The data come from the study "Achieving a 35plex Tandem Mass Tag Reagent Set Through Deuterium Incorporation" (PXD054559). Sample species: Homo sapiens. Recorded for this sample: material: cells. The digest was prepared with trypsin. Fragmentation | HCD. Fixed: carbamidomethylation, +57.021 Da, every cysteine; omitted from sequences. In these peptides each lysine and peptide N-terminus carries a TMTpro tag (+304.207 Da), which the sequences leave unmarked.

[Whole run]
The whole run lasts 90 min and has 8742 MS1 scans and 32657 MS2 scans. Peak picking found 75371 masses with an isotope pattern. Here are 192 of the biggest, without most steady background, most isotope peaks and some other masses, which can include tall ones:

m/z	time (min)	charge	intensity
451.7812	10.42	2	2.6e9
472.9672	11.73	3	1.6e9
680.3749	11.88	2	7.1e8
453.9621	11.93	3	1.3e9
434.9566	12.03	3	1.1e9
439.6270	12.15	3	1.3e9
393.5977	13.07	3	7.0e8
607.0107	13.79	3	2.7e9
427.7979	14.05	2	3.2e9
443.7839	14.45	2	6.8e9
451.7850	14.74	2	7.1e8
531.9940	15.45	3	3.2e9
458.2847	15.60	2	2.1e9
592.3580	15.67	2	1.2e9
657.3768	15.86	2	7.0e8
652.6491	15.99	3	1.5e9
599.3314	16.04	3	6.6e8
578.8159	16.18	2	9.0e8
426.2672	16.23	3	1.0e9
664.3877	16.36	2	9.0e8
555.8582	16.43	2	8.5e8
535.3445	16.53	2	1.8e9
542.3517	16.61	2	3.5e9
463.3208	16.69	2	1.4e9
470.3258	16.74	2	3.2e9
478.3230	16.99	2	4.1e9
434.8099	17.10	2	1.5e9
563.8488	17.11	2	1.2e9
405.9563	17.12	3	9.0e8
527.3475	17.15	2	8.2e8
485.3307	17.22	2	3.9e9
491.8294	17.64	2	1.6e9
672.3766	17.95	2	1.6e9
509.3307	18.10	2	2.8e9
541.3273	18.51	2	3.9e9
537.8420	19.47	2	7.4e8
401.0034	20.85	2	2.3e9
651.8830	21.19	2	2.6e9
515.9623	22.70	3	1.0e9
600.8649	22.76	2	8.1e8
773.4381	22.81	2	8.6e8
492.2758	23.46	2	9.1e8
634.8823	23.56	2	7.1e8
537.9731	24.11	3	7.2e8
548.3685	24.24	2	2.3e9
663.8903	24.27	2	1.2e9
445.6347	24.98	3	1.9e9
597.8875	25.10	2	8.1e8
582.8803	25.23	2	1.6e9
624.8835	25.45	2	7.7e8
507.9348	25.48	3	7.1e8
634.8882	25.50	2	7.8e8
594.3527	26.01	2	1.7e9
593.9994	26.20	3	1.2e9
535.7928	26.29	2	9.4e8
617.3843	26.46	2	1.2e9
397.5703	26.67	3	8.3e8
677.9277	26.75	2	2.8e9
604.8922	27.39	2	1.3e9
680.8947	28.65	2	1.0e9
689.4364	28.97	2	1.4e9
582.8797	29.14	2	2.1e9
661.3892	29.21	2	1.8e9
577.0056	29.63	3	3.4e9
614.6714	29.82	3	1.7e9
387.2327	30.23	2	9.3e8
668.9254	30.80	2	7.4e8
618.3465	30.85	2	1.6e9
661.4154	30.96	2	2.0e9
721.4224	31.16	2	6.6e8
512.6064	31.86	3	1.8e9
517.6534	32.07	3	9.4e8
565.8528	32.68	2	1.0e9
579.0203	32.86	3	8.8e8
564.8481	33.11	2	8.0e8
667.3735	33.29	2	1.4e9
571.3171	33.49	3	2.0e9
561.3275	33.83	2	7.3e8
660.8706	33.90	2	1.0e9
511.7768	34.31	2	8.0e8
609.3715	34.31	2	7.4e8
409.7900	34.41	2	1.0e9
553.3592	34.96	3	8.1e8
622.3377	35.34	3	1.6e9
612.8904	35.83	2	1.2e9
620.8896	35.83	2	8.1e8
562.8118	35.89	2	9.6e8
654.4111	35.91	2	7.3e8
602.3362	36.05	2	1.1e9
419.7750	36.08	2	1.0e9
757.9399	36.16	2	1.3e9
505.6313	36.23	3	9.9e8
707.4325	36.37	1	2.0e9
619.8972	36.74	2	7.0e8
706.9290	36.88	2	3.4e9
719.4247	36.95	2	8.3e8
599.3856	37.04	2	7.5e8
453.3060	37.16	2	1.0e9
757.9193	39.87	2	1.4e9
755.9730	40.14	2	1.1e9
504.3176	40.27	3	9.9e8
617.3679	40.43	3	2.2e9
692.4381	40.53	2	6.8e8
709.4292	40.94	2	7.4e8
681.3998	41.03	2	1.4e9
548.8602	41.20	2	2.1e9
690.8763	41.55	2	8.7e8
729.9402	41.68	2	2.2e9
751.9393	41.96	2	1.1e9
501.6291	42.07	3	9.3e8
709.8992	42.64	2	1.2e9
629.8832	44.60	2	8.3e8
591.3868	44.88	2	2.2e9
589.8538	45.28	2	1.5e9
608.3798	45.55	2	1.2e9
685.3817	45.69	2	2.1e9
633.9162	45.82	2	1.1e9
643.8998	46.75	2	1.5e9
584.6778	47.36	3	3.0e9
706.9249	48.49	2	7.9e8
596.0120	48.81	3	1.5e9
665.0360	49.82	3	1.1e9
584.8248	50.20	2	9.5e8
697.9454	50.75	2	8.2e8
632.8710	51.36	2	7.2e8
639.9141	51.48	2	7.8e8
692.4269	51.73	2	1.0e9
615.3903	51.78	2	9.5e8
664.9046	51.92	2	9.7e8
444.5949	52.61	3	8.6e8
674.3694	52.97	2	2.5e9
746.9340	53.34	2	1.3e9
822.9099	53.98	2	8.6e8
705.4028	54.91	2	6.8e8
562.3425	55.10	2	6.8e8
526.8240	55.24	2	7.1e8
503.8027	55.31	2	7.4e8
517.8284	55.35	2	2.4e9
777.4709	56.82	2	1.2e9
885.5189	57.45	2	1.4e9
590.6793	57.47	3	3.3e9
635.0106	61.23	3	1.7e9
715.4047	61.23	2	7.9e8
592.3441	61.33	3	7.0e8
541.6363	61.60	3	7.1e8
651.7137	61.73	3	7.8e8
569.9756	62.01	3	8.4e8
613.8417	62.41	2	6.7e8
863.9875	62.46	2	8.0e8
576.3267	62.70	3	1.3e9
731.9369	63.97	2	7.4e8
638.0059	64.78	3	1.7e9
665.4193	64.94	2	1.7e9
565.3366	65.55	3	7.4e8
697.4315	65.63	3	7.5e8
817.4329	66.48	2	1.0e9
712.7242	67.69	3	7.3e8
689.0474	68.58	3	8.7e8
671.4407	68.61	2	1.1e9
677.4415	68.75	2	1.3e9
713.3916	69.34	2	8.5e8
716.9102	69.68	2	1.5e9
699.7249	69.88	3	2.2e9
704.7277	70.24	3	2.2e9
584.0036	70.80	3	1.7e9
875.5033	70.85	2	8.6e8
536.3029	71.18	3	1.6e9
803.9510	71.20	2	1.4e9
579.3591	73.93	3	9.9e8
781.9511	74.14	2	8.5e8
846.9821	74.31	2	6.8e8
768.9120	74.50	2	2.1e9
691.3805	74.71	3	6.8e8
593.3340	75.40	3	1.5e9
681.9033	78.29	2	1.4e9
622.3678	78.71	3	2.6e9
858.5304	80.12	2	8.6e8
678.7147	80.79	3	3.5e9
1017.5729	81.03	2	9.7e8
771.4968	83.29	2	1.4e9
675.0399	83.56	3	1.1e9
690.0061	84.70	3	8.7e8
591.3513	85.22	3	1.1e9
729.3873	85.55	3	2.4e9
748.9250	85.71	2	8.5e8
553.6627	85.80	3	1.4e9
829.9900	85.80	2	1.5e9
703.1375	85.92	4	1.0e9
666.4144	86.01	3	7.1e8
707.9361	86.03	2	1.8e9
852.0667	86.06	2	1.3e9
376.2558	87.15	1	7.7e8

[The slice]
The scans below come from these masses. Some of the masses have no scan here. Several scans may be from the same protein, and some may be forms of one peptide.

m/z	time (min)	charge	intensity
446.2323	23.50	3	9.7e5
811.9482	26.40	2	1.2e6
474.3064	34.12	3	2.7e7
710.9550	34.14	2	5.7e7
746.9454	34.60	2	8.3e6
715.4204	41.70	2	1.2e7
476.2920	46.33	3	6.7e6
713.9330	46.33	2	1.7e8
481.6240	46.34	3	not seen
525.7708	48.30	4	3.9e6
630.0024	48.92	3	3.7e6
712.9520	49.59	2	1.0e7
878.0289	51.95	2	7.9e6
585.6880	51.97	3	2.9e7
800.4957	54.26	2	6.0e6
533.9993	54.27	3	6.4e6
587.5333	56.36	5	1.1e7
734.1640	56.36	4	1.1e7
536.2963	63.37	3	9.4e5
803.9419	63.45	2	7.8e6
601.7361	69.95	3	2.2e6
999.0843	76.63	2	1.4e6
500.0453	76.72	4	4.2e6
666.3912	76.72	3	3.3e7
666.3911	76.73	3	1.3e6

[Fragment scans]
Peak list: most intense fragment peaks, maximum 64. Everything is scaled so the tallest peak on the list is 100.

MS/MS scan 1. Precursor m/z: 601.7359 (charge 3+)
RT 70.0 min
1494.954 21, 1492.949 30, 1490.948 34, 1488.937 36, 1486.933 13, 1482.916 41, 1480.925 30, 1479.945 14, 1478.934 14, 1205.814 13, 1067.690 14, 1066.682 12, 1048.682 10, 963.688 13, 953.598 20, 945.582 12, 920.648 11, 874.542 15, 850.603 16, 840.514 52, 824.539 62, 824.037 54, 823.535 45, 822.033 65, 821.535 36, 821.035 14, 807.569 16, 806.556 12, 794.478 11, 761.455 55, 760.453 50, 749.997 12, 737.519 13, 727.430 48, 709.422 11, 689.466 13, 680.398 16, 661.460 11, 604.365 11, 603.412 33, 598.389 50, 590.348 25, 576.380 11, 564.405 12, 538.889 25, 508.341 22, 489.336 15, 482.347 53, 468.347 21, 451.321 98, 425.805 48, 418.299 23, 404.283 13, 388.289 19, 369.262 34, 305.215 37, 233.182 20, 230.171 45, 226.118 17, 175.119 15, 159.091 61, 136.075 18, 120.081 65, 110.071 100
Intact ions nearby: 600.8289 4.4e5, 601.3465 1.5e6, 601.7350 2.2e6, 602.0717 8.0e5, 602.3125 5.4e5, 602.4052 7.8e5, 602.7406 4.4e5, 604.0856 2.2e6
Candidate peptides: {"KIILEFK": "99%"}
From: Probable helicase senataxin (SETX, Q7Z333)
Fragment annotation:
- 120.08: immonium F
- 305.22: cleaved tag
- 369.26: b1^2
- 425.81: b2^2
- 451.32: y1
- 482.35: b3^2
- 538.89: b4^2
- 598.39: y2
- 603.41: b5^2
- 709.42: y3-H2O
- 727.43: y3
- 737.52: b1
- 840.51: y4
- 850.60: b2
- 953.60: y5
- 963.69: b3
- 1048.68: y6-H2O
- 1066.68: y6
- 1067.69: y6 iso1
- 1205.81: b5

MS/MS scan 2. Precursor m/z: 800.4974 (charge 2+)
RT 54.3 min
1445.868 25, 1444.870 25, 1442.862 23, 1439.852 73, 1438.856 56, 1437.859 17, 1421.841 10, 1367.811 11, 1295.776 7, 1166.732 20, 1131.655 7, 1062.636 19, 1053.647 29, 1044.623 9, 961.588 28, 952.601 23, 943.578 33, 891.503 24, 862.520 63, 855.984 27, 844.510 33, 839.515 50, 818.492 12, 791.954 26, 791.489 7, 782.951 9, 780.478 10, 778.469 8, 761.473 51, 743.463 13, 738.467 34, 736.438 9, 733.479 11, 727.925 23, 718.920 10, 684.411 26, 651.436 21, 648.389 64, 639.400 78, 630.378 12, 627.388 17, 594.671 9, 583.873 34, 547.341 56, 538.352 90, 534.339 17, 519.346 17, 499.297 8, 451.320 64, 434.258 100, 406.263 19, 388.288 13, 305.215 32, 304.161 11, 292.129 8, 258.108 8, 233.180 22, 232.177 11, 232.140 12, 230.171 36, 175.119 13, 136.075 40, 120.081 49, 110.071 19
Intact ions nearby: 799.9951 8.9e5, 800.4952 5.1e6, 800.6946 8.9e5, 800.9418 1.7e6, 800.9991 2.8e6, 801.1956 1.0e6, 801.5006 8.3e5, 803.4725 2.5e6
Candidate peptides: {"EITLTVTSK": "99%"}
From: Probable helicase senataxin (SETX, Q7Z333)
Fragment annotation:
- 305.22: cleaved tag
- 406.26: a1
- 434.26: b1
- 451.32: y1
- 519.35: a2
- 538.35: y2
- 547.34: b2
- 583.87: y8^2
- 630.38: b3-H2O
- 639.40: y3
- 648.39: b3
- 733.48: a4
- 738.47: y4
- 743.46: b4-H2O
- 761.47: b4
- 791.49: prec-H2O^2
- 839.52: y5
- 844.51: b5-H2O
- 862.52: b5
- 943.58: b6-H2O
- 952.60: y6
- 961.59: b6
- 1044.62: b7-H2O
- 1053.65: y7
- 1062.64: b7
- 1131.66: b8-H2O
- 1166.73: y8

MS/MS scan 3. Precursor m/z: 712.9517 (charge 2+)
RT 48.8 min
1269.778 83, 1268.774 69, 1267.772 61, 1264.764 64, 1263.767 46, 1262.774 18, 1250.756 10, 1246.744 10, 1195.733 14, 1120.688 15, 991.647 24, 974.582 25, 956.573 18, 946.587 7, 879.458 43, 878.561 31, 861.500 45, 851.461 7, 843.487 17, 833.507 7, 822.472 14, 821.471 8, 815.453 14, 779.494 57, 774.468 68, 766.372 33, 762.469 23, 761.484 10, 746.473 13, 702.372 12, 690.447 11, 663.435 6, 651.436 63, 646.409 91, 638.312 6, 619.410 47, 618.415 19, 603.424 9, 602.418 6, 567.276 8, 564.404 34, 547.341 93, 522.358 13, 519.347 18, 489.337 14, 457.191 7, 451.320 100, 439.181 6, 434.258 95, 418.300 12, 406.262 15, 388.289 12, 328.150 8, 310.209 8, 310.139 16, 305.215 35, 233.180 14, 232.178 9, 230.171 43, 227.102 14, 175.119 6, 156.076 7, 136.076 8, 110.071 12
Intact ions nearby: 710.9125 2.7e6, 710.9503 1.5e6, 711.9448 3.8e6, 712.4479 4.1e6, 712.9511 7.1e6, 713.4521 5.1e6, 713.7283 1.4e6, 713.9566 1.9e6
Candidate peptides: {"EIVQSLK": "65%", "ELVQSLK": "35%"}
From: Small subunit processome component 20 homolog (UTP20, O75691) (or a close relative)
Fragment annotation, assuming the first:
- 305.22: cleaved tag
- 406.26: a1
- 434.26: b1
- 451.32: y1
- 519.35: a2
- 547.34: b2
- 564.40: y2
- 618.42: a3
- 646.41: b3
- 651.44: y3
- 746.47: a4
- 761.48: y4-H2O
- 762.47: y4-NH3
- 774.47: b4
- 779.49: y4
- 833.51: a5
- 843.49: b5-H2O
- 861.50: b5
- 878.56: y5
- 946.59: a6
- 956.57: b6-H2O
- 974.58: b6
- 991.65: y6

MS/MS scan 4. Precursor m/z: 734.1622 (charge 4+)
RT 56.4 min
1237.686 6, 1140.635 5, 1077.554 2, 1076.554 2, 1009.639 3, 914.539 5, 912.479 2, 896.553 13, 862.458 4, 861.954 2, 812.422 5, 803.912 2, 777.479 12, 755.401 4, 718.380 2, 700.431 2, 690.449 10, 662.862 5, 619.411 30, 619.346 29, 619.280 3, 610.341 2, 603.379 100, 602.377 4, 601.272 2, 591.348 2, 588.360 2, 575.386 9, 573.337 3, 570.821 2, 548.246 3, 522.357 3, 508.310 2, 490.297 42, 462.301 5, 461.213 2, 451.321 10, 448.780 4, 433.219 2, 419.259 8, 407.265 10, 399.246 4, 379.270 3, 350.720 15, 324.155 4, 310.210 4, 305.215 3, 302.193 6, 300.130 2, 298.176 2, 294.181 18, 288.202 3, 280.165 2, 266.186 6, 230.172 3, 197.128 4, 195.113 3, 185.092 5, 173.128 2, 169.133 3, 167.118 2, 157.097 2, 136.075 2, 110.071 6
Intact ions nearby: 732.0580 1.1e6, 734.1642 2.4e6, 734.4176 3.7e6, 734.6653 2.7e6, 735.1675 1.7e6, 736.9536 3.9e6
Candidate peptides: {"NALPPVLTTVNGQSPPEHSAPAK": "99%"}
From: La-related protein 1 (LARP1, Q6PKG0)
Fragment annotation:
- 110.07: immonium H
- 157.10: int(SP-CO)
- 167.12: int(PP-CO)
- 169.13: int(PV-CO)
- 185.09: int(SP)
- 195.11: int(PP)
- 197.13: int(PV)
- 294.18: int(PPV)
- 300.13: int(NGQ)
- 305.22: cleaved tag
- 310.21: y3^2
- 324.16: int(PPE)
- 407.27: int(LPPV)
- 419.26: b1
- 451.32: y1
- 461.21: int(PPEH)
- 462.30: a2
- 490.30: b2
- 508.31: int(PPVLT)
- 522.36: y2
- 548.25: int(PPEHS)
- 570.82: y8^2
- 575.39: a3
- 603.38: b3
- 610.34: y9-H2O^2
- 619.28: int(PPEHSA)
- 619.35: y9^2
- 619.41: y3
- 662.86: y10^2
- 690.45: y4
- 700.43: b4
- 718.38: y11-NH3^2
- 755.40: y12^2
- 777.48: y5
- 803.91: y13-NH3^2
- 812.42: y13^2
- 861.95: y14^2
- 862.46: y14^2 iso1
- 896.55: b6
- 912.48: y15^2
- 914.54: y6
- 1009.64: b7
- 1140.64: y8
- 1237.69: y9

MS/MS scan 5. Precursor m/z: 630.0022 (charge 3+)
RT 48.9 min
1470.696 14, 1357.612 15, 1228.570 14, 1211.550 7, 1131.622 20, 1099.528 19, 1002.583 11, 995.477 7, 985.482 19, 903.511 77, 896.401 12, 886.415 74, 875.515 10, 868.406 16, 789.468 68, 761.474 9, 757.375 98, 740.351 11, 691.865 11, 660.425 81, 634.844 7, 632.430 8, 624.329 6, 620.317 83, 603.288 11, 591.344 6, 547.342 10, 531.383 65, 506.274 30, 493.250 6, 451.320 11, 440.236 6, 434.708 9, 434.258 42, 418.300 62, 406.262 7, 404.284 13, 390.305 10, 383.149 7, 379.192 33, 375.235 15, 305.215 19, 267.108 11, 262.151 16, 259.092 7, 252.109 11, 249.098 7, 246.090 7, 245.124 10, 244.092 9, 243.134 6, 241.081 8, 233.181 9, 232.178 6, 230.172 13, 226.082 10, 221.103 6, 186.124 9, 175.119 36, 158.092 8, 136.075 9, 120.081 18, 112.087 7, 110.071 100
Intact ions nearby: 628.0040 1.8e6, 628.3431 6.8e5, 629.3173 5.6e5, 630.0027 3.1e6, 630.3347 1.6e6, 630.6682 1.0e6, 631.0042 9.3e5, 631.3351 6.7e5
Candidate peptides: {"LLEENVEHNMISR": "99%"}
From: Probable helicase senataxin (SETX, Q7Z333)
Fragment annotation:
- 110.07: immonium H
- 112.09: immonium R-NH3
- 158.09: y1-NH3
- 175.12: y1
- 226.08: int(EN-H2O)
- 241.08: int(EE-H2O)
- 243.13: int(LE)
- 244.09: int(EN)
- 245.12: y2-NH3
- 246.09: int(NM)
- 249.10: int(EH-H2O)
- 252.11: int(HN)
- 259.09: int(EE)
- 262.15: y2
- 267.11: int(EH)
- 305.22: cleaved tag
- 375.24: y3
- 379.19: y6^2
- 383.15: int(HNM)
- 390.31: a1
- 418.30: b1
- 434.71: y7-H2O^2
- 493.25: y8^2
- 506.27: y4
- 531.38: b2
- 603.29: y5-NH3
- 620.32: y5
- 624.33: prec-NH3^3
- 632.43: a3
- 634.84: b8^2
- 660.43: b3
- 691.87: b9^2
- 740.35: y6-NH3
- 757.38: y6
- 761.47: a4
- 789.47: b4
- 868.41: y7-H2O
- 875.52: a5
- 886.42: y7
- 903.51: b5
- 985.48: y8
- 1002.58: b6
- 1099.53: y9
- 1131.62: b7
- 1211.55: y10-NH3
- 1228.57: y10
- 1357.61: y11
- 1470.70: y12

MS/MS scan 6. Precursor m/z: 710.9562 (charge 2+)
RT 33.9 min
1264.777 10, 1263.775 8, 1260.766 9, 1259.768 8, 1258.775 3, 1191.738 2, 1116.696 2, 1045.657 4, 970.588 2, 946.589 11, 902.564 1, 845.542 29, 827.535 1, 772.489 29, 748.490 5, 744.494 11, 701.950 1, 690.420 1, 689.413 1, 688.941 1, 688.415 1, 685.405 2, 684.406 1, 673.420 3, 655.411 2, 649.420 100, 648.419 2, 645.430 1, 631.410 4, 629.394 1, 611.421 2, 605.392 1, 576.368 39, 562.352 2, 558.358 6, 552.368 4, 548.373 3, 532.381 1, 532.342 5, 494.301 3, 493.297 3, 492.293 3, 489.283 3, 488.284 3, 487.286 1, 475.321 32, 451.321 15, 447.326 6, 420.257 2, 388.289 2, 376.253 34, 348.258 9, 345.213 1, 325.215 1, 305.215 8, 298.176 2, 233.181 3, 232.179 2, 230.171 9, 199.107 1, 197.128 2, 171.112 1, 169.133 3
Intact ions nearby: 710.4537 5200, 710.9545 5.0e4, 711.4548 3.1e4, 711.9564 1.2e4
Candidate peptides: {"AVTPVPTK": "99%"}
From: La-related protein 1 (LARP1, Q6PKG0)
Fragment annotation:
- 169.13: int(PV-CO)
- 171.11: int(TP-CO)
- 197.13: int(PV)
- 199.11: int(TP)
- 298.18: int(VTP)
- 305.22: cleaved tag
- 348.26: a1
- 376.25: b1
- 447.33: a2
- 451.32: y1
- 475.32: b2
- 548.37: a3
- 552.37: y2
- 558.36: b3-H2O
- 576.37: b3
- 631.41: y3-H2O
- 645.43: a4
- 649.42: y3
- 655.41: b4-H2O
- 673.42: b4
- 701.95: prec-H2O^2
- 744.49: a5
- 748.49: y4
- 772.49: b5
- 827.54: y5-H2O
- 845.54: y5
- 946.59: y6
- 970.59: b7
- 1045.66: y7

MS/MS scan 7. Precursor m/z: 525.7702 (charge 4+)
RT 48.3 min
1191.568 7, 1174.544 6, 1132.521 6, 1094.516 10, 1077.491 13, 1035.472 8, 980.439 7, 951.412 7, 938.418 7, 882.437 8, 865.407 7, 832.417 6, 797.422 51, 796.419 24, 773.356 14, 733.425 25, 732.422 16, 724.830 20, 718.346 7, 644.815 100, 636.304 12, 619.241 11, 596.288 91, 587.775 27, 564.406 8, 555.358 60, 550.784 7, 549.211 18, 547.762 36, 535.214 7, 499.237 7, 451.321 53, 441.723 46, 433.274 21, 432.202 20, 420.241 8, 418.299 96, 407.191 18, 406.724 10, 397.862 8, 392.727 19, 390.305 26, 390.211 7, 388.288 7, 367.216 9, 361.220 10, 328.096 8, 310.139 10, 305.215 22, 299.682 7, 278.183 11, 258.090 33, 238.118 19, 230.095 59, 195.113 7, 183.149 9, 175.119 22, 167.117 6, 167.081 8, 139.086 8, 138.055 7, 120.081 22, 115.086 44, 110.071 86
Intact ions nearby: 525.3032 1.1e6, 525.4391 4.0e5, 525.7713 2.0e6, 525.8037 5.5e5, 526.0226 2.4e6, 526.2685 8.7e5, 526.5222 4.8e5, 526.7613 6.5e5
Candidate peptides: {"LHPCPPPDFFRPCR": "99%"}
From: Nucleolar protein 6 (NOL6, Q9H6R4)
Fragment annotation:
- 110.07: immonium H
- 120.08: immonium F
- 167.12: int(PP-CO)
- 175.12: y1
- 195.11: int(PP)
- 230.10: int(PC-CO)
- 258.09: int(PC)
- 278.18: b2^2
- 305.22: cleaved tag
- 310.14: int(PPD)
- 390.31: a1
- 397.86: y9^3
- 406.72: b4^2
- 407.19: int(PPPD)
- 418.30: b1
- 432.20: y3
- 441.72: y6^2
- 499.24: y7^2
- 547.76: y8^2
- 555.36: b2
- 587.78: y9-NH3^2
- 596.29: y9^2
- 636.30: y10-NH3^2
- 644.82: y10^2
- 718.35: y5-NH3
- 724.83: y11^2
- 773.36: y12^2
- 865.41: y6-NH3
- 882.44: y6
- 980.44: y7-NH3
- 1077.49: y8-NH3
- 1094.52: y8
- 1174.54: y9-NH3
- 1191.57: y9

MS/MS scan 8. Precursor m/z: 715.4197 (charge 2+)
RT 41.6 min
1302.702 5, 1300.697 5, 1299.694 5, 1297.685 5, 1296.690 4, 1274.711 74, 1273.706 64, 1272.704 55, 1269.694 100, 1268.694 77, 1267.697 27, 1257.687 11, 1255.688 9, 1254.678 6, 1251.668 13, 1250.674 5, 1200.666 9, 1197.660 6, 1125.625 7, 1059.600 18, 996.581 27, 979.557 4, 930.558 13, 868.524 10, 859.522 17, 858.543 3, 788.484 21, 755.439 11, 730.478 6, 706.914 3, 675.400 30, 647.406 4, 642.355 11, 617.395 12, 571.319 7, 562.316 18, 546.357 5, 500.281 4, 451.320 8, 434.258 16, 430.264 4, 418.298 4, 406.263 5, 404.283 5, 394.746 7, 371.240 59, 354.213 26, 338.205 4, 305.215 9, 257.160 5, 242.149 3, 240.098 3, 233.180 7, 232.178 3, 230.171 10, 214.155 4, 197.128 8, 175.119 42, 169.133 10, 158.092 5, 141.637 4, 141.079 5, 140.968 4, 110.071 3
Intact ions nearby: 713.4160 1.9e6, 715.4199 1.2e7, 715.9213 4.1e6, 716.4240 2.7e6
Candidate peptides: {"EQLLAAEPVR": "99%"}
From: UBX domain-containing protein 6 (UBXN6, Q9BZV1)
Fragment annotation:
- 158.09: y1-NH3
- 175.12: y1
- 257.16: y2-NH3
- 305.22: cleaved tag
- 354.21: y3-NH3
- 371.24: y3
- 406.26: a1
- 434.26: b1
- 500.28: y4
- 562.32: b2
- 571.32: y5
- 642.36: y6
- 647.41: a3
- 675.40: b3
- 755.44: y7
- 788.48: b4
- 859.52: b5
- 868.52: y8
- 930.56: b6
- 979.56: y9-NH3
- 996.58: y9
- 1059.60: b7

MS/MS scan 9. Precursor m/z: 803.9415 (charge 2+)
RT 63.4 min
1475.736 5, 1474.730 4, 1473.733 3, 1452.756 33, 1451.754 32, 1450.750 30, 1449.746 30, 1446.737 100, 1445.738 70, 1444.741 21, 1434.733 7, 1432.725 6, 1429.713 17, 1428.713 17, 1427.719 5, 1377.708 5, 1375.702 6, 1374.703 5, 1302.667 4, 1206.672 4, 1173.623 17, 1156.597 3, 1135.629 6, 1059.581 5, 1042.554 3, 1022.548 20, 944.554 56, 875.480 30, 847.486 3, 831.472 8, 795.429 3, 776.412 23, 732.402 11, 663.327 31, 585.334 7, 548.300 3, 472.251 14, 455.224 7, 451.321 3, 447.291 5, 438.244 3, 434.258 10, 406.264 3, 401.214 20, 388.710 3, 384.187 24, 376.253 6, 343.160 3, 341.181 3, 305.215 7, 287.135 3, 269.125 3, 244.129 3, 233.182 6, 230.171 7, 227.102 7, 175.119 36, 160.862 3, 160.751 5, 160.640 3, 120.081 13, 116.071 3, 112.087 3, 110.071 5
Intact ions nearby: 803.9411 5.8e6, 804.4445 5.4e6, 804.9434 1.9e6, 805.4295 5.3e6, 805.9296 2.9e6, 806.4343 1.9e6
Candidate peptides: {"ENDLVFLAPER": "99%"}
From: Probable helicase senataxin (SETX, Q7Z333)
Fragment annotation:
- 112.09: immonium R-NH3
- 120.08: immonium F
- 175.12: y1
- 227.10: int(PE)
- 287.14: y2-NH3
- 305.22: cleaved tag
- 343.16: int(NDL)
- 384.19: y3-NH3
- 401.21: y3
- 406.26: a1
- 434.26: b1
- 455.22: y4-NH3
- 472.25: y4
- 548.30: b2
- 585.33: y5
- 663.33: b3
- 732.40: y6
- 776.41: b4
- 795.43: prec-NH3^2
- 831.47: y7
- 847.49: a5
- 875.48: b5
- 944.55: y8
- 1022.55: b6
- 1042.55: y9-NH3
- 1059.58: y9
- 1135.63: b7
- 1156.60: y10-NH3
- 1173.62: y10
- 1206.67: b8

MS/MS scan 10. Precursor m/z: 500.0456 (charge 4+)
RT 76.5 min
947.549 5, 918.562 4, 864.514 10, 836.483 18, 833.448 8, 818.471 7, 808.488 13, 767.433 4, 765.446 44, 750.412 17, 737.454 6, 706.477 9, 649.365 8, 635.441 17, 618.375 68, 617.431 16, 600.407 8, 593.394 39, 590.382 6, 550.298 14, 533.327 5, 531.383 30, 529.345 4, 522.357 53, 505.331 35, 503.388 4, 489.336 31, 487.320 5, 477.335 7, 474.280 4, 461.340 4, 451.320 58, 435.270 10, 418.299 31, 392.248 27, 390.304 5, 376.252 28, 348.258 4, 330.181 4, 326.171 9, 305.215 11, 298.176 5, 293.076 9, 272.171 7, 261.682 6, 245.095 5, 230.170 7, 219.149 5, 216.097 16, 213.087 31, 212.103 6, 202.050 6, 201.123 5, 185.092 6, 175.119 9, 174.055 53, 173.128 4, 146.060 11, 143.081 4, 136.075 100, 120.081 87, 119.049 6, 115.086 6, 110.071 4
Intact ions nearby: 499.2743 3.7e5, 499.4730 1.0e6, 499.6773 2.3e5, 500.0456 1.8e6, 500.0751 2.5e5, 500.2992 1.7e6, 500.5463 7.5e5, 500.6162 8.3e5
Candidate peptides: {"ALEFVTNPDIAAK": "99%"}
From: Small subunit processome component 20 homolog (UTP20, O75691)
Fragment annotation:
- 115.09: int(AA-CO)
- 120.08: immonium F
- 143.08: int(AA)
- 173.13: int(VT-CO)
- 185.09: int(PD-CO)
- 201.12: int(VT)
- 212.10: int(NP)
- 213.09: int(PD)
- 216.10: int(TN)
- 261.68: y2^2
- 305.22: cleaved tag
- 326.17: int(PDI)
- 348.26: a1
- 376.25: b1
- 451.32: y1
- 461.34: a2
- 489.34: b2
- 505.33: y2-NH3
- 522.36: y2
- 590.38: a3
- 593.39: y3
- 618.38: b3
- 706.48: y4
- 737.45: a4
- 765.45: b4
- 864.51: b5
- 918.56: y6
- 947.55: b6-H2O

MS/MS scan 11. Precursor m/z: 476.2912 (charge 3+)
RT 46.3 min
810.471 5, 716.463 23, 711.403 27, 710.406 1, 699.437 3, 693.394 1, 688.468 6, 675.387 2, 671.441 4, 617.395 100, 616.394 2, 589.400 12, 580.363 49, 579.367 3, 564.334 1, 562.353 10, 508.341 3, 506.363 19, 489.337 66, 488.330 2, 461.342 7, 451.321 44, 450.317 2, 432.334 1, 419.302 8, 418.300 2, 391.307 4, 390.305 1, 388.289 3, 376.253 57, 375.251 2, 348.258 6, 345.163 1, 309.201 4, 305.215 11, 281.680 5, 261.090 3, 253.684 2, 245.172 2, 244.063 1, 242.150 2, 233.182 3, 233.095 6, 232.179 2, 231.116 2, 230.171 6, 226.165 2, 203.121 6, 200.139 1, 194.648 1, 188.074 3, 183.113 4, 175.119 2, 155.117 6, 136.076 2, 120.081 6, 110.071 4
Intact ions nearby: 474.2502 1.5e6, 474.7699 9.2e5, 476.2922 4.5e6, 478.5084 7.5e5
Candidate peptides: {"ALQVMEK": "99%"}
From: Small ribosomal subunit protein mS27 (MRPS27, Q92552)
Fragment annotation:
- 203.12: int(VM-CO)
- 226.17: y1^2
- 231.12: int(VM)
- 233.10: int(ME-CO)
- 242.15: int(LQ)
- 261.09: int(ME)
- 281.68: y2-H2O^2
- 305.22: cleaved tag
- 348.26: a1
- 376.25: b1
- 451.32: y1
- 461.34: a2
- 489.34: b2
- 562.35: y2-H2O
- 580.36: y2
- 589.40: a3
- 617.40: b3
- 688.47: a4
- 693.39: y3-H2O
- 699.44: b4-NH3
- 711.40: y3
- 716.46: b4
- 810.47: y4

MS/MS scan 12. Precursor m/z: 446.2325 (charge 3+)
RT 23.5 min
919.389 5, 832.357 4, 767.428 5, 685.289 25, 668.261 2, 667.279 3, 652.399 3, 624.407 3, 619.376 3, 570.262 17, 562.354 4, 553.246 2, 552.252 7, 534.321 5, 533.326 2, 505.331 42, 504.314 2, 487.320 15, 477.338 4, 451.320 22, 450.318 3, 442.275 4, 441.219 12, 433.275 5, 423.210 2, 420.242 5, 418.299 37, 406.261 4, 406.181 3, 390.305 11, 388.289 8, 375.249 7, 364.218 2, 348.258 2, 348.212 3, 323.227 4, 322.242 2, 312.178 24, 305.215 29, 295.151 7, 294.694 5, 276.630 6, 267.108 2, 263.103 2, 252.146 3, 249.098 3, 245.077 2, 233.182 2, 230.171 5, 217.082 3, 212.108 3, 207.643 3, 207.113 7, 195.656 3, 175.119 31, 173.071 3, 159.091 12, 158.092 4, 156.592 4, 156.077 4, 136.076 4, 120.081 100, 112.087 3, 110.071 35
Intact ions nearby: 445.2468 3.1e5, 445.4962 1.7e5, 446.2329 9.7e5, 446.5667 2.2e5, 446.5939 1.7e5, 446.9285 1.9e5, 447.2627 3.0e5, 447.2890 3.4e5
Candidate peptides: {"LSFDEEHR": "99%"}
From: Adenomatous polyposis coli protein (APC, P25054)
Fragment annotation:
- 110.07: immonium H
- 112.09: immonium R-NH3
- 120.08: immonium F
- 156.59: y2^2
- 158.09: y1-NH3
- 175.12: y1
- 212.11: y3-H2O^2
- 217.08: int(DE-CO)
- 245.08: int(DE)
- 249.10: int(EH-H2O)
- 263.10: int(FD)
- 267.11: int(EH)
- 276.63: y4-H2O^2
- 295.15: y2-NH3
- 305.22: cleaved tag
- 312.18: y2
- 390.31: a1
- 418.30: b1
- 423.21: y3-H2O
- 441.22: y3
- 477.34: a2
- 487.32: b2-H2O
- 505.33: b2
- 552.25: y4-H2O
- 570.26: y4
- 624.41: a3
- 652.40: b3
- 667.28: y5-H2O
- 668.26: y5-NH3
- 685.29: y5
- 767.43: b4
- 832.36: y6
- 919.39: y7

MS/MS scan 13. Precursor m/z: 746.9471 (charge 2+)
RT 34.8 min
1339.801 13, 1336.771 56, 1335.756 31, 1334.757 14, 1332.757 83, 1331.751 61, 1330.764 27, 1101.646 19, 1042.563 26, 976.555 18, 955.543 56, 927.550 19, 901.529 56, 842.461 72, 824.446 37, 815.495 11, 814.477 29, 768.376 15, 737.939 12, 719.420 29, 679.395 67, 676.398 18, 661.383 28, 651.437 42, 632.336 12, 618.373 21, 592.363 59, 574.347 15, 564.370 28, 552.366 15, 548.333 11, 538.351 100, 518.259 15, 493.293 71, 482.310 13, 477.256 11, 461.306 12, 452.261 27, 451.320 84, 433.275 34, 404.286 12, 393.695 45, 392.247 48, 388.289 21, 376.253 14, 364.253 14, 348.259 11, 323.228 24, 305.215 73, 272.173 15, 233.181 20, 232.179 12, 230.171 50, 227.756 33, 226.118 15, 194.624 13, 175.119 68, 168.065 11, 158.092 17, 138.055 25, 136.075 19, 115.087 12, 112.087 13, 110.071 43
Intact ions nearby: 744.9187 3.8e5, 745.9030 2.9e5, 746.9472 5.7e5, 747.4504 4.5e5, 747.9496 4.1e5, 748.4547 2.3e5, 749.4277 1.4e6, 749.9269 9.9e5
Candidate peptides: {"STVSYISK": "99%"}
From: Small subunit processome component 20 homolog (UTP20, O75691)
Fragment annotation:
- 136.08: immonium Y
- 305.22: cleaved tag
- 364.25: a1
- 392.25: b1
- 451.32: y1
- 493.29: b2
- 538.35: y2
- 564.37: a3
- 574.35: b3-H2O
- 592.36: b3
- 651.44: y3
- 661.38: b4-H2O
- 679.40: b4
- 737.94: prec-H2O^2
- 824.45: b5-H2O
- 842.46: b5
- 901.53: y5
- 927.55: a6
- 955.54: b6
- 1042.56: b7
- 1101.65: y7

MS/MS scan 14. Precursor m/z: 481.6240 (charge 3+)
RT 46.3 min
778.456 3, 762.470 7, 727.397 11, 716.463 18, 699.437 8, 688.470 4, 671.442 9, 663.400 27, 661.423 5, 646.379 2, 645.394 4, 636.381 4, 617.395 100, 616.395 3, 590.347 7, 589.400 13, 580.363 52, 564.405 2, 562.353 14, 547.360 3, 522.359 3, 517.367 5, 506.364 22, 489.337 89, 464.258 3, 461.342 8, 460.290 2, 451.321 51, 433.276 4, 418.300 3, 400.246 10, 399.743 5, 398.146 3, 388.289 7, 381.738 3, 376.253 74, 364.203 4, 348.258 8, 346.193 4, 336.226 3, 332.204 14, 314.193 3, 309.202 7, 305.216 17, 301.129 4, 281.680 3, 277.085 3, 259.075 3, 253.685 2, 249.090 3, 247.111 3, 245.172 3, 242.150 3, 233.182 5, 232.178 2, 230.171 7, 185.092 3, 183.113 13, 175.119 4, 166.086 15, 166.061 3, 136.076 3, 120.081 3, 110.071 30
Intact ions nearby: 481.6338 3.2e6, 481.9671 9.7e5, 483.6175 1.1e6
Against scan 11, the neutral mass is about 16.00 Da heavier. The peaks in common include that scan's b1, b2, b3, b4, y1 and y2. Moved by the same mass: that scan's y3 to 727.40.
Candidate peptides: {"ALQVM[Oxidation]EK": "99%"}
From: Small ribosomal subunit protein mS27 (MRPS27, Q92552)
Fragment annotation:
- 242.15: int(LQ)
- 247.11: int(VM[Oxidation])
- 249.09: int(M[Oxidation]E-CO)
- 259.08: int(M[Oxidation]E-H2O)
- 277.09: int(M[Oxidation]E)
- 281.68: y2-H2O^2
- 305.22: cleaved tag
- 332.20: y3-CH4SO^2
- 348.26: a1
- 364.20: y3^2
- 376.25: b1
- 451.32: y1
- 460.29: prec-CH4SO^3
- 461.34: a2
- 489.34: b2
- 562.35: y2-H2O
- 580.36: y2
- 589.40: a3
- 617.40: b3
- 663.40: y3-CH4SO
- 688.47: a4
- 699.44: b4-NH3
- 716.46: b4
- 727.40: y3
- 762.47: y4-CH4SO

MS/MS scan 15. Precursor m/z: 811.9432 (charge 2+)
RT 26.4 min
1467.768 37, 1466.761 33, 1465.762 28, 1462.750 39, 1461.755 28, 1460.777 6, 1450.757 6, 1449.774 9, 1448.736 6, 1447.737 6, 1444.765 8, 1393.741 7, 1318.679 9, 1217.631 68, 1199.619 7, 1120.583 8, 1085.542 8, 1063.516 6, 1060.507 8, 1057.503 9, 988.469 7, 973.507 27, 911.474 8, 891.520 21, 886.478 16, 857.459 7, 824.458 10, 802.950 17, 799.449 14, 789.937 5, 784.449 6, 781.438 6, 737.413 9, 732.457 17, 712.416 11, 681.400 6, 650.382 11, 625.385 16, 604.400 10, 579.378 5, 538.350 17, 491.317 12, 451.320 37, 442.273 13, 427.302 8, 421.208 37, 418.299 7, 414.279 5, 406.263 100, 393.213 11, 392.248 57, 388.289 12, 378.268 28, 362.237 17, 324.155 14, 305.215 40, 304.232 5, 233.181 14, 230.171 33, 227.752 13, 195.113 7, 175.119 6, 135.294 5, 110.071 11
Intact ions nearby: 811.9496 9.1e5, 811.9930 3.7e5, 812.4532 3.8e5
Candidate peptides: {"TPFSSSSSSK": "90%"}
From: Adenomatous polyposis coli protein (APC, P25054)
Fragment annotation:
- 305.22: cleaved tag
- 378.27: a1
- 406.26: b1
- 451.32: y1
- 538.35: y2
- 625.39: y3
- 650.38: b3
- 712.42: y4
- 737.41: b4
- 781.44: y5-H2O
- 799.45: y5
- 802.95: prec-H2O^2
- 886.48: y6
- 911.47: b6
- 973.51: y7
- 1085.54: b8
- 1120.58: y8
- 1199.62: y9-H2O
- 1217.63: y9

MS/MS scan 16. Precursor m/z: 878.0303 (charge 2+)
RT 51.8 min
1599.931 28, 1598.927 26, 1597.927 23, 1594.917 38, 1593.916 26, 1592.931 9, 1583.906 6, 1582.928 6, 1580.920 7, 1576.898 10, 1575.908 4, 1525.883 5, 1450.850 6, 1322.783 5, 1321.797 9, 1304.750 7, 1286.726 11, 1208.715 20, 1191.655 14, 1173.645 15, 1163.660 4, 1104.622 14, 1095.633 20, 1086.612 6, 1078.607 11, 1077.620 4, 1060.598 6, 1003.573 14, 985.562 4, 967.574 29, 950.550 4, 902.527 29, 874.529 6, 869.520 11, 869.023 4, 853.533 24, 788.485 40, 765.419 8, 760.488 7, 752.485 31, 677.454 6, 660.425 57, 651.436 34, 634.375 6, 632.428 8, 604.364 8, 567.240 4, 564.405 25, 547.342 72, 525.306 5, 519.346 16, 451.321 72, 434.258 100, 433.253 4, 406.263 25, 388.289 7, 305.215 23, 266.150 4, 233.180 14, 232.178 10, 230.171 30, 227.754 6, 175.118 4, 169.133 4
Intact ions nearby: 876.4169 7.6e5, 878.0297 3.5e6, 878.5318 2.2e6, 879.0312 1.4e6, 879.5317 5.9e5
Candidate peptides: {"EILQNTTSLK": "99%"}
From: Small subunit processome component 20 homolog (UTP20, O75691)
Fragment annotation:
- 305.22: cleaved tag
- 406.26: a1
- 434.26: b1
- 451.32: y1
- 519.35: a2
- 547.34: b2
- 564.41: y2
- 632.43: a3
- 651.44: y3
- 660.43: b3
- 752.49: y4
- 760.49: a4
- 788.49: b4
- 853.53: y5
- 869.02: prec-H2O^2
- 869.52: prec-NH3^2
- 874.53: a5
- 902.53: b5
- 950.55: y6-NH3
- 967.57: y6
- 985.56: b6-H2O
- 1003.57: b6
- 1077.62: y7-H2O
- 1078.61: y7-NH3
- 1086.61: b7-H2O
- 1095.63: y7
- 1104.62: b7
- 1163.66: a8
- 1173.65: b8-H2O
- 1191.66: b8
- 1208.72: y8
- 1286.73: b9-H2O
- 1304.75: b9
- 1321.80: y9

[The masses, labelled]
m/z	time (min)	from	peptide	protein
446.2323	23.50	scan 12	LSFDEEHR	APC
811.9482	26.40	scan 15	TPFSSSSSSK	APC
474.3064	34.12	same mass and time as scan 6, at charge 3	AVTPVPTK	LARP1
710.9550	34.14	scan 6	AVTPVPTK	LARP1
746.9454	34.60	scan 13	STVSYISK	UTP20
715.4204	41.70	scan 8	EQLLAAEPVR	UBXN6
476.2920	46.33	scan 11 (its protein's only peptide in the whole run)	ALQVMEK	MRPS27 (rests on one peptide)
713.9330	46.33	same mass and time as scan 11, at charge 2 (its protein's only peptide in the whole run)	ALQVMEK	MRPS27 (rests on one peptide)
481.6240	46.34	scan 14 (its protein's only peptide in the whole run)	ALQVM[Oxidation]EK	MRPS27 (rests on one peptide)
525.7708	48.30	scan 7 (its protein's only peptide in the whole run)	LHPCPPPDFFRPCR	NOL6 (rests on one peptide)
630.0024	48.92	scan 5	LLEENVEHNMISR	SETX
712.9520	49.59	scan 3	EIVQSLK (I or L uncertain)	UTP20 (or a close relative)
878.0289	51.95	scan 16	EILQNTTSLK	UTP20
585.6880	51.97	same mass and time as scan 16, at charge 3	EILQNTTSLK	UTP20
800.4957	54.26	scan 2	EITLTVTSK	SETX
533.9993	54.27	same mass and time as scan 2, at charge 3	EITLTVTSK	SETX
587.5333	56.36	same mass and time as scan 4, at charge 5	NALPPVLTTVNGQSPPEHSAPAK	LARP1
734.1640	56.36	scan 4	NALPPVLTTVNGQSPPEHSAPAK	LARP1
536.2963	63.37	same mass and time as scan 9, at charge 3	ENDLVFLAPER	SETX
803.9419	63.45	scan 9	ENDLVFLAPER	SETX
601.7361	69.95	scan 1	KIILEFK	SETX
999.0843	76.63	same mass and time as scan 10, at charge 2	ALEFVTNPDIAAK	UTP20
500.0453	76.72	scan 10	ALEFVTNPDIAAK	UTP20
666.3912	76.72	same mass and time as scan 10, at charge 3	ALEFVTNPDIAAK	UTP20
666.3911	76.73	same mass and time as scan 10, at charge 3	ALEFVTNPDIAAK	UTP20

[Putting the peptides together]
- Scans 1, 2, 5 and 9: 4 peptides of Probable helicase senataxin (SETX, Q7Z333). These scans cover residues 1807-1817, 2019-2025, 2236-2248 and 2517-2525 of its 2677 residues.
- Scans 3, 10, 13 and 16: 4 peptides of Small subunit processome component 20 homolog (UTP20, O75691). These scans cover residues 87-93, 279-286, 1986-1995 and 2732-2744 of its 2785 residues. 1 of the peptides could also come from a close relative.
- Scans 4 and 6: 2 peptides of La-related protein 1 (LARP1, Q6PKG0). These scans cover residues 130-152 and 524-531 of its 1096 residues.
- Scans 12 and 15: 2 peptides of Adenomatous polyposis coli protein (APC, P25054). These scans cover residues 456-463 and 2760-2769 of its 2843 residues.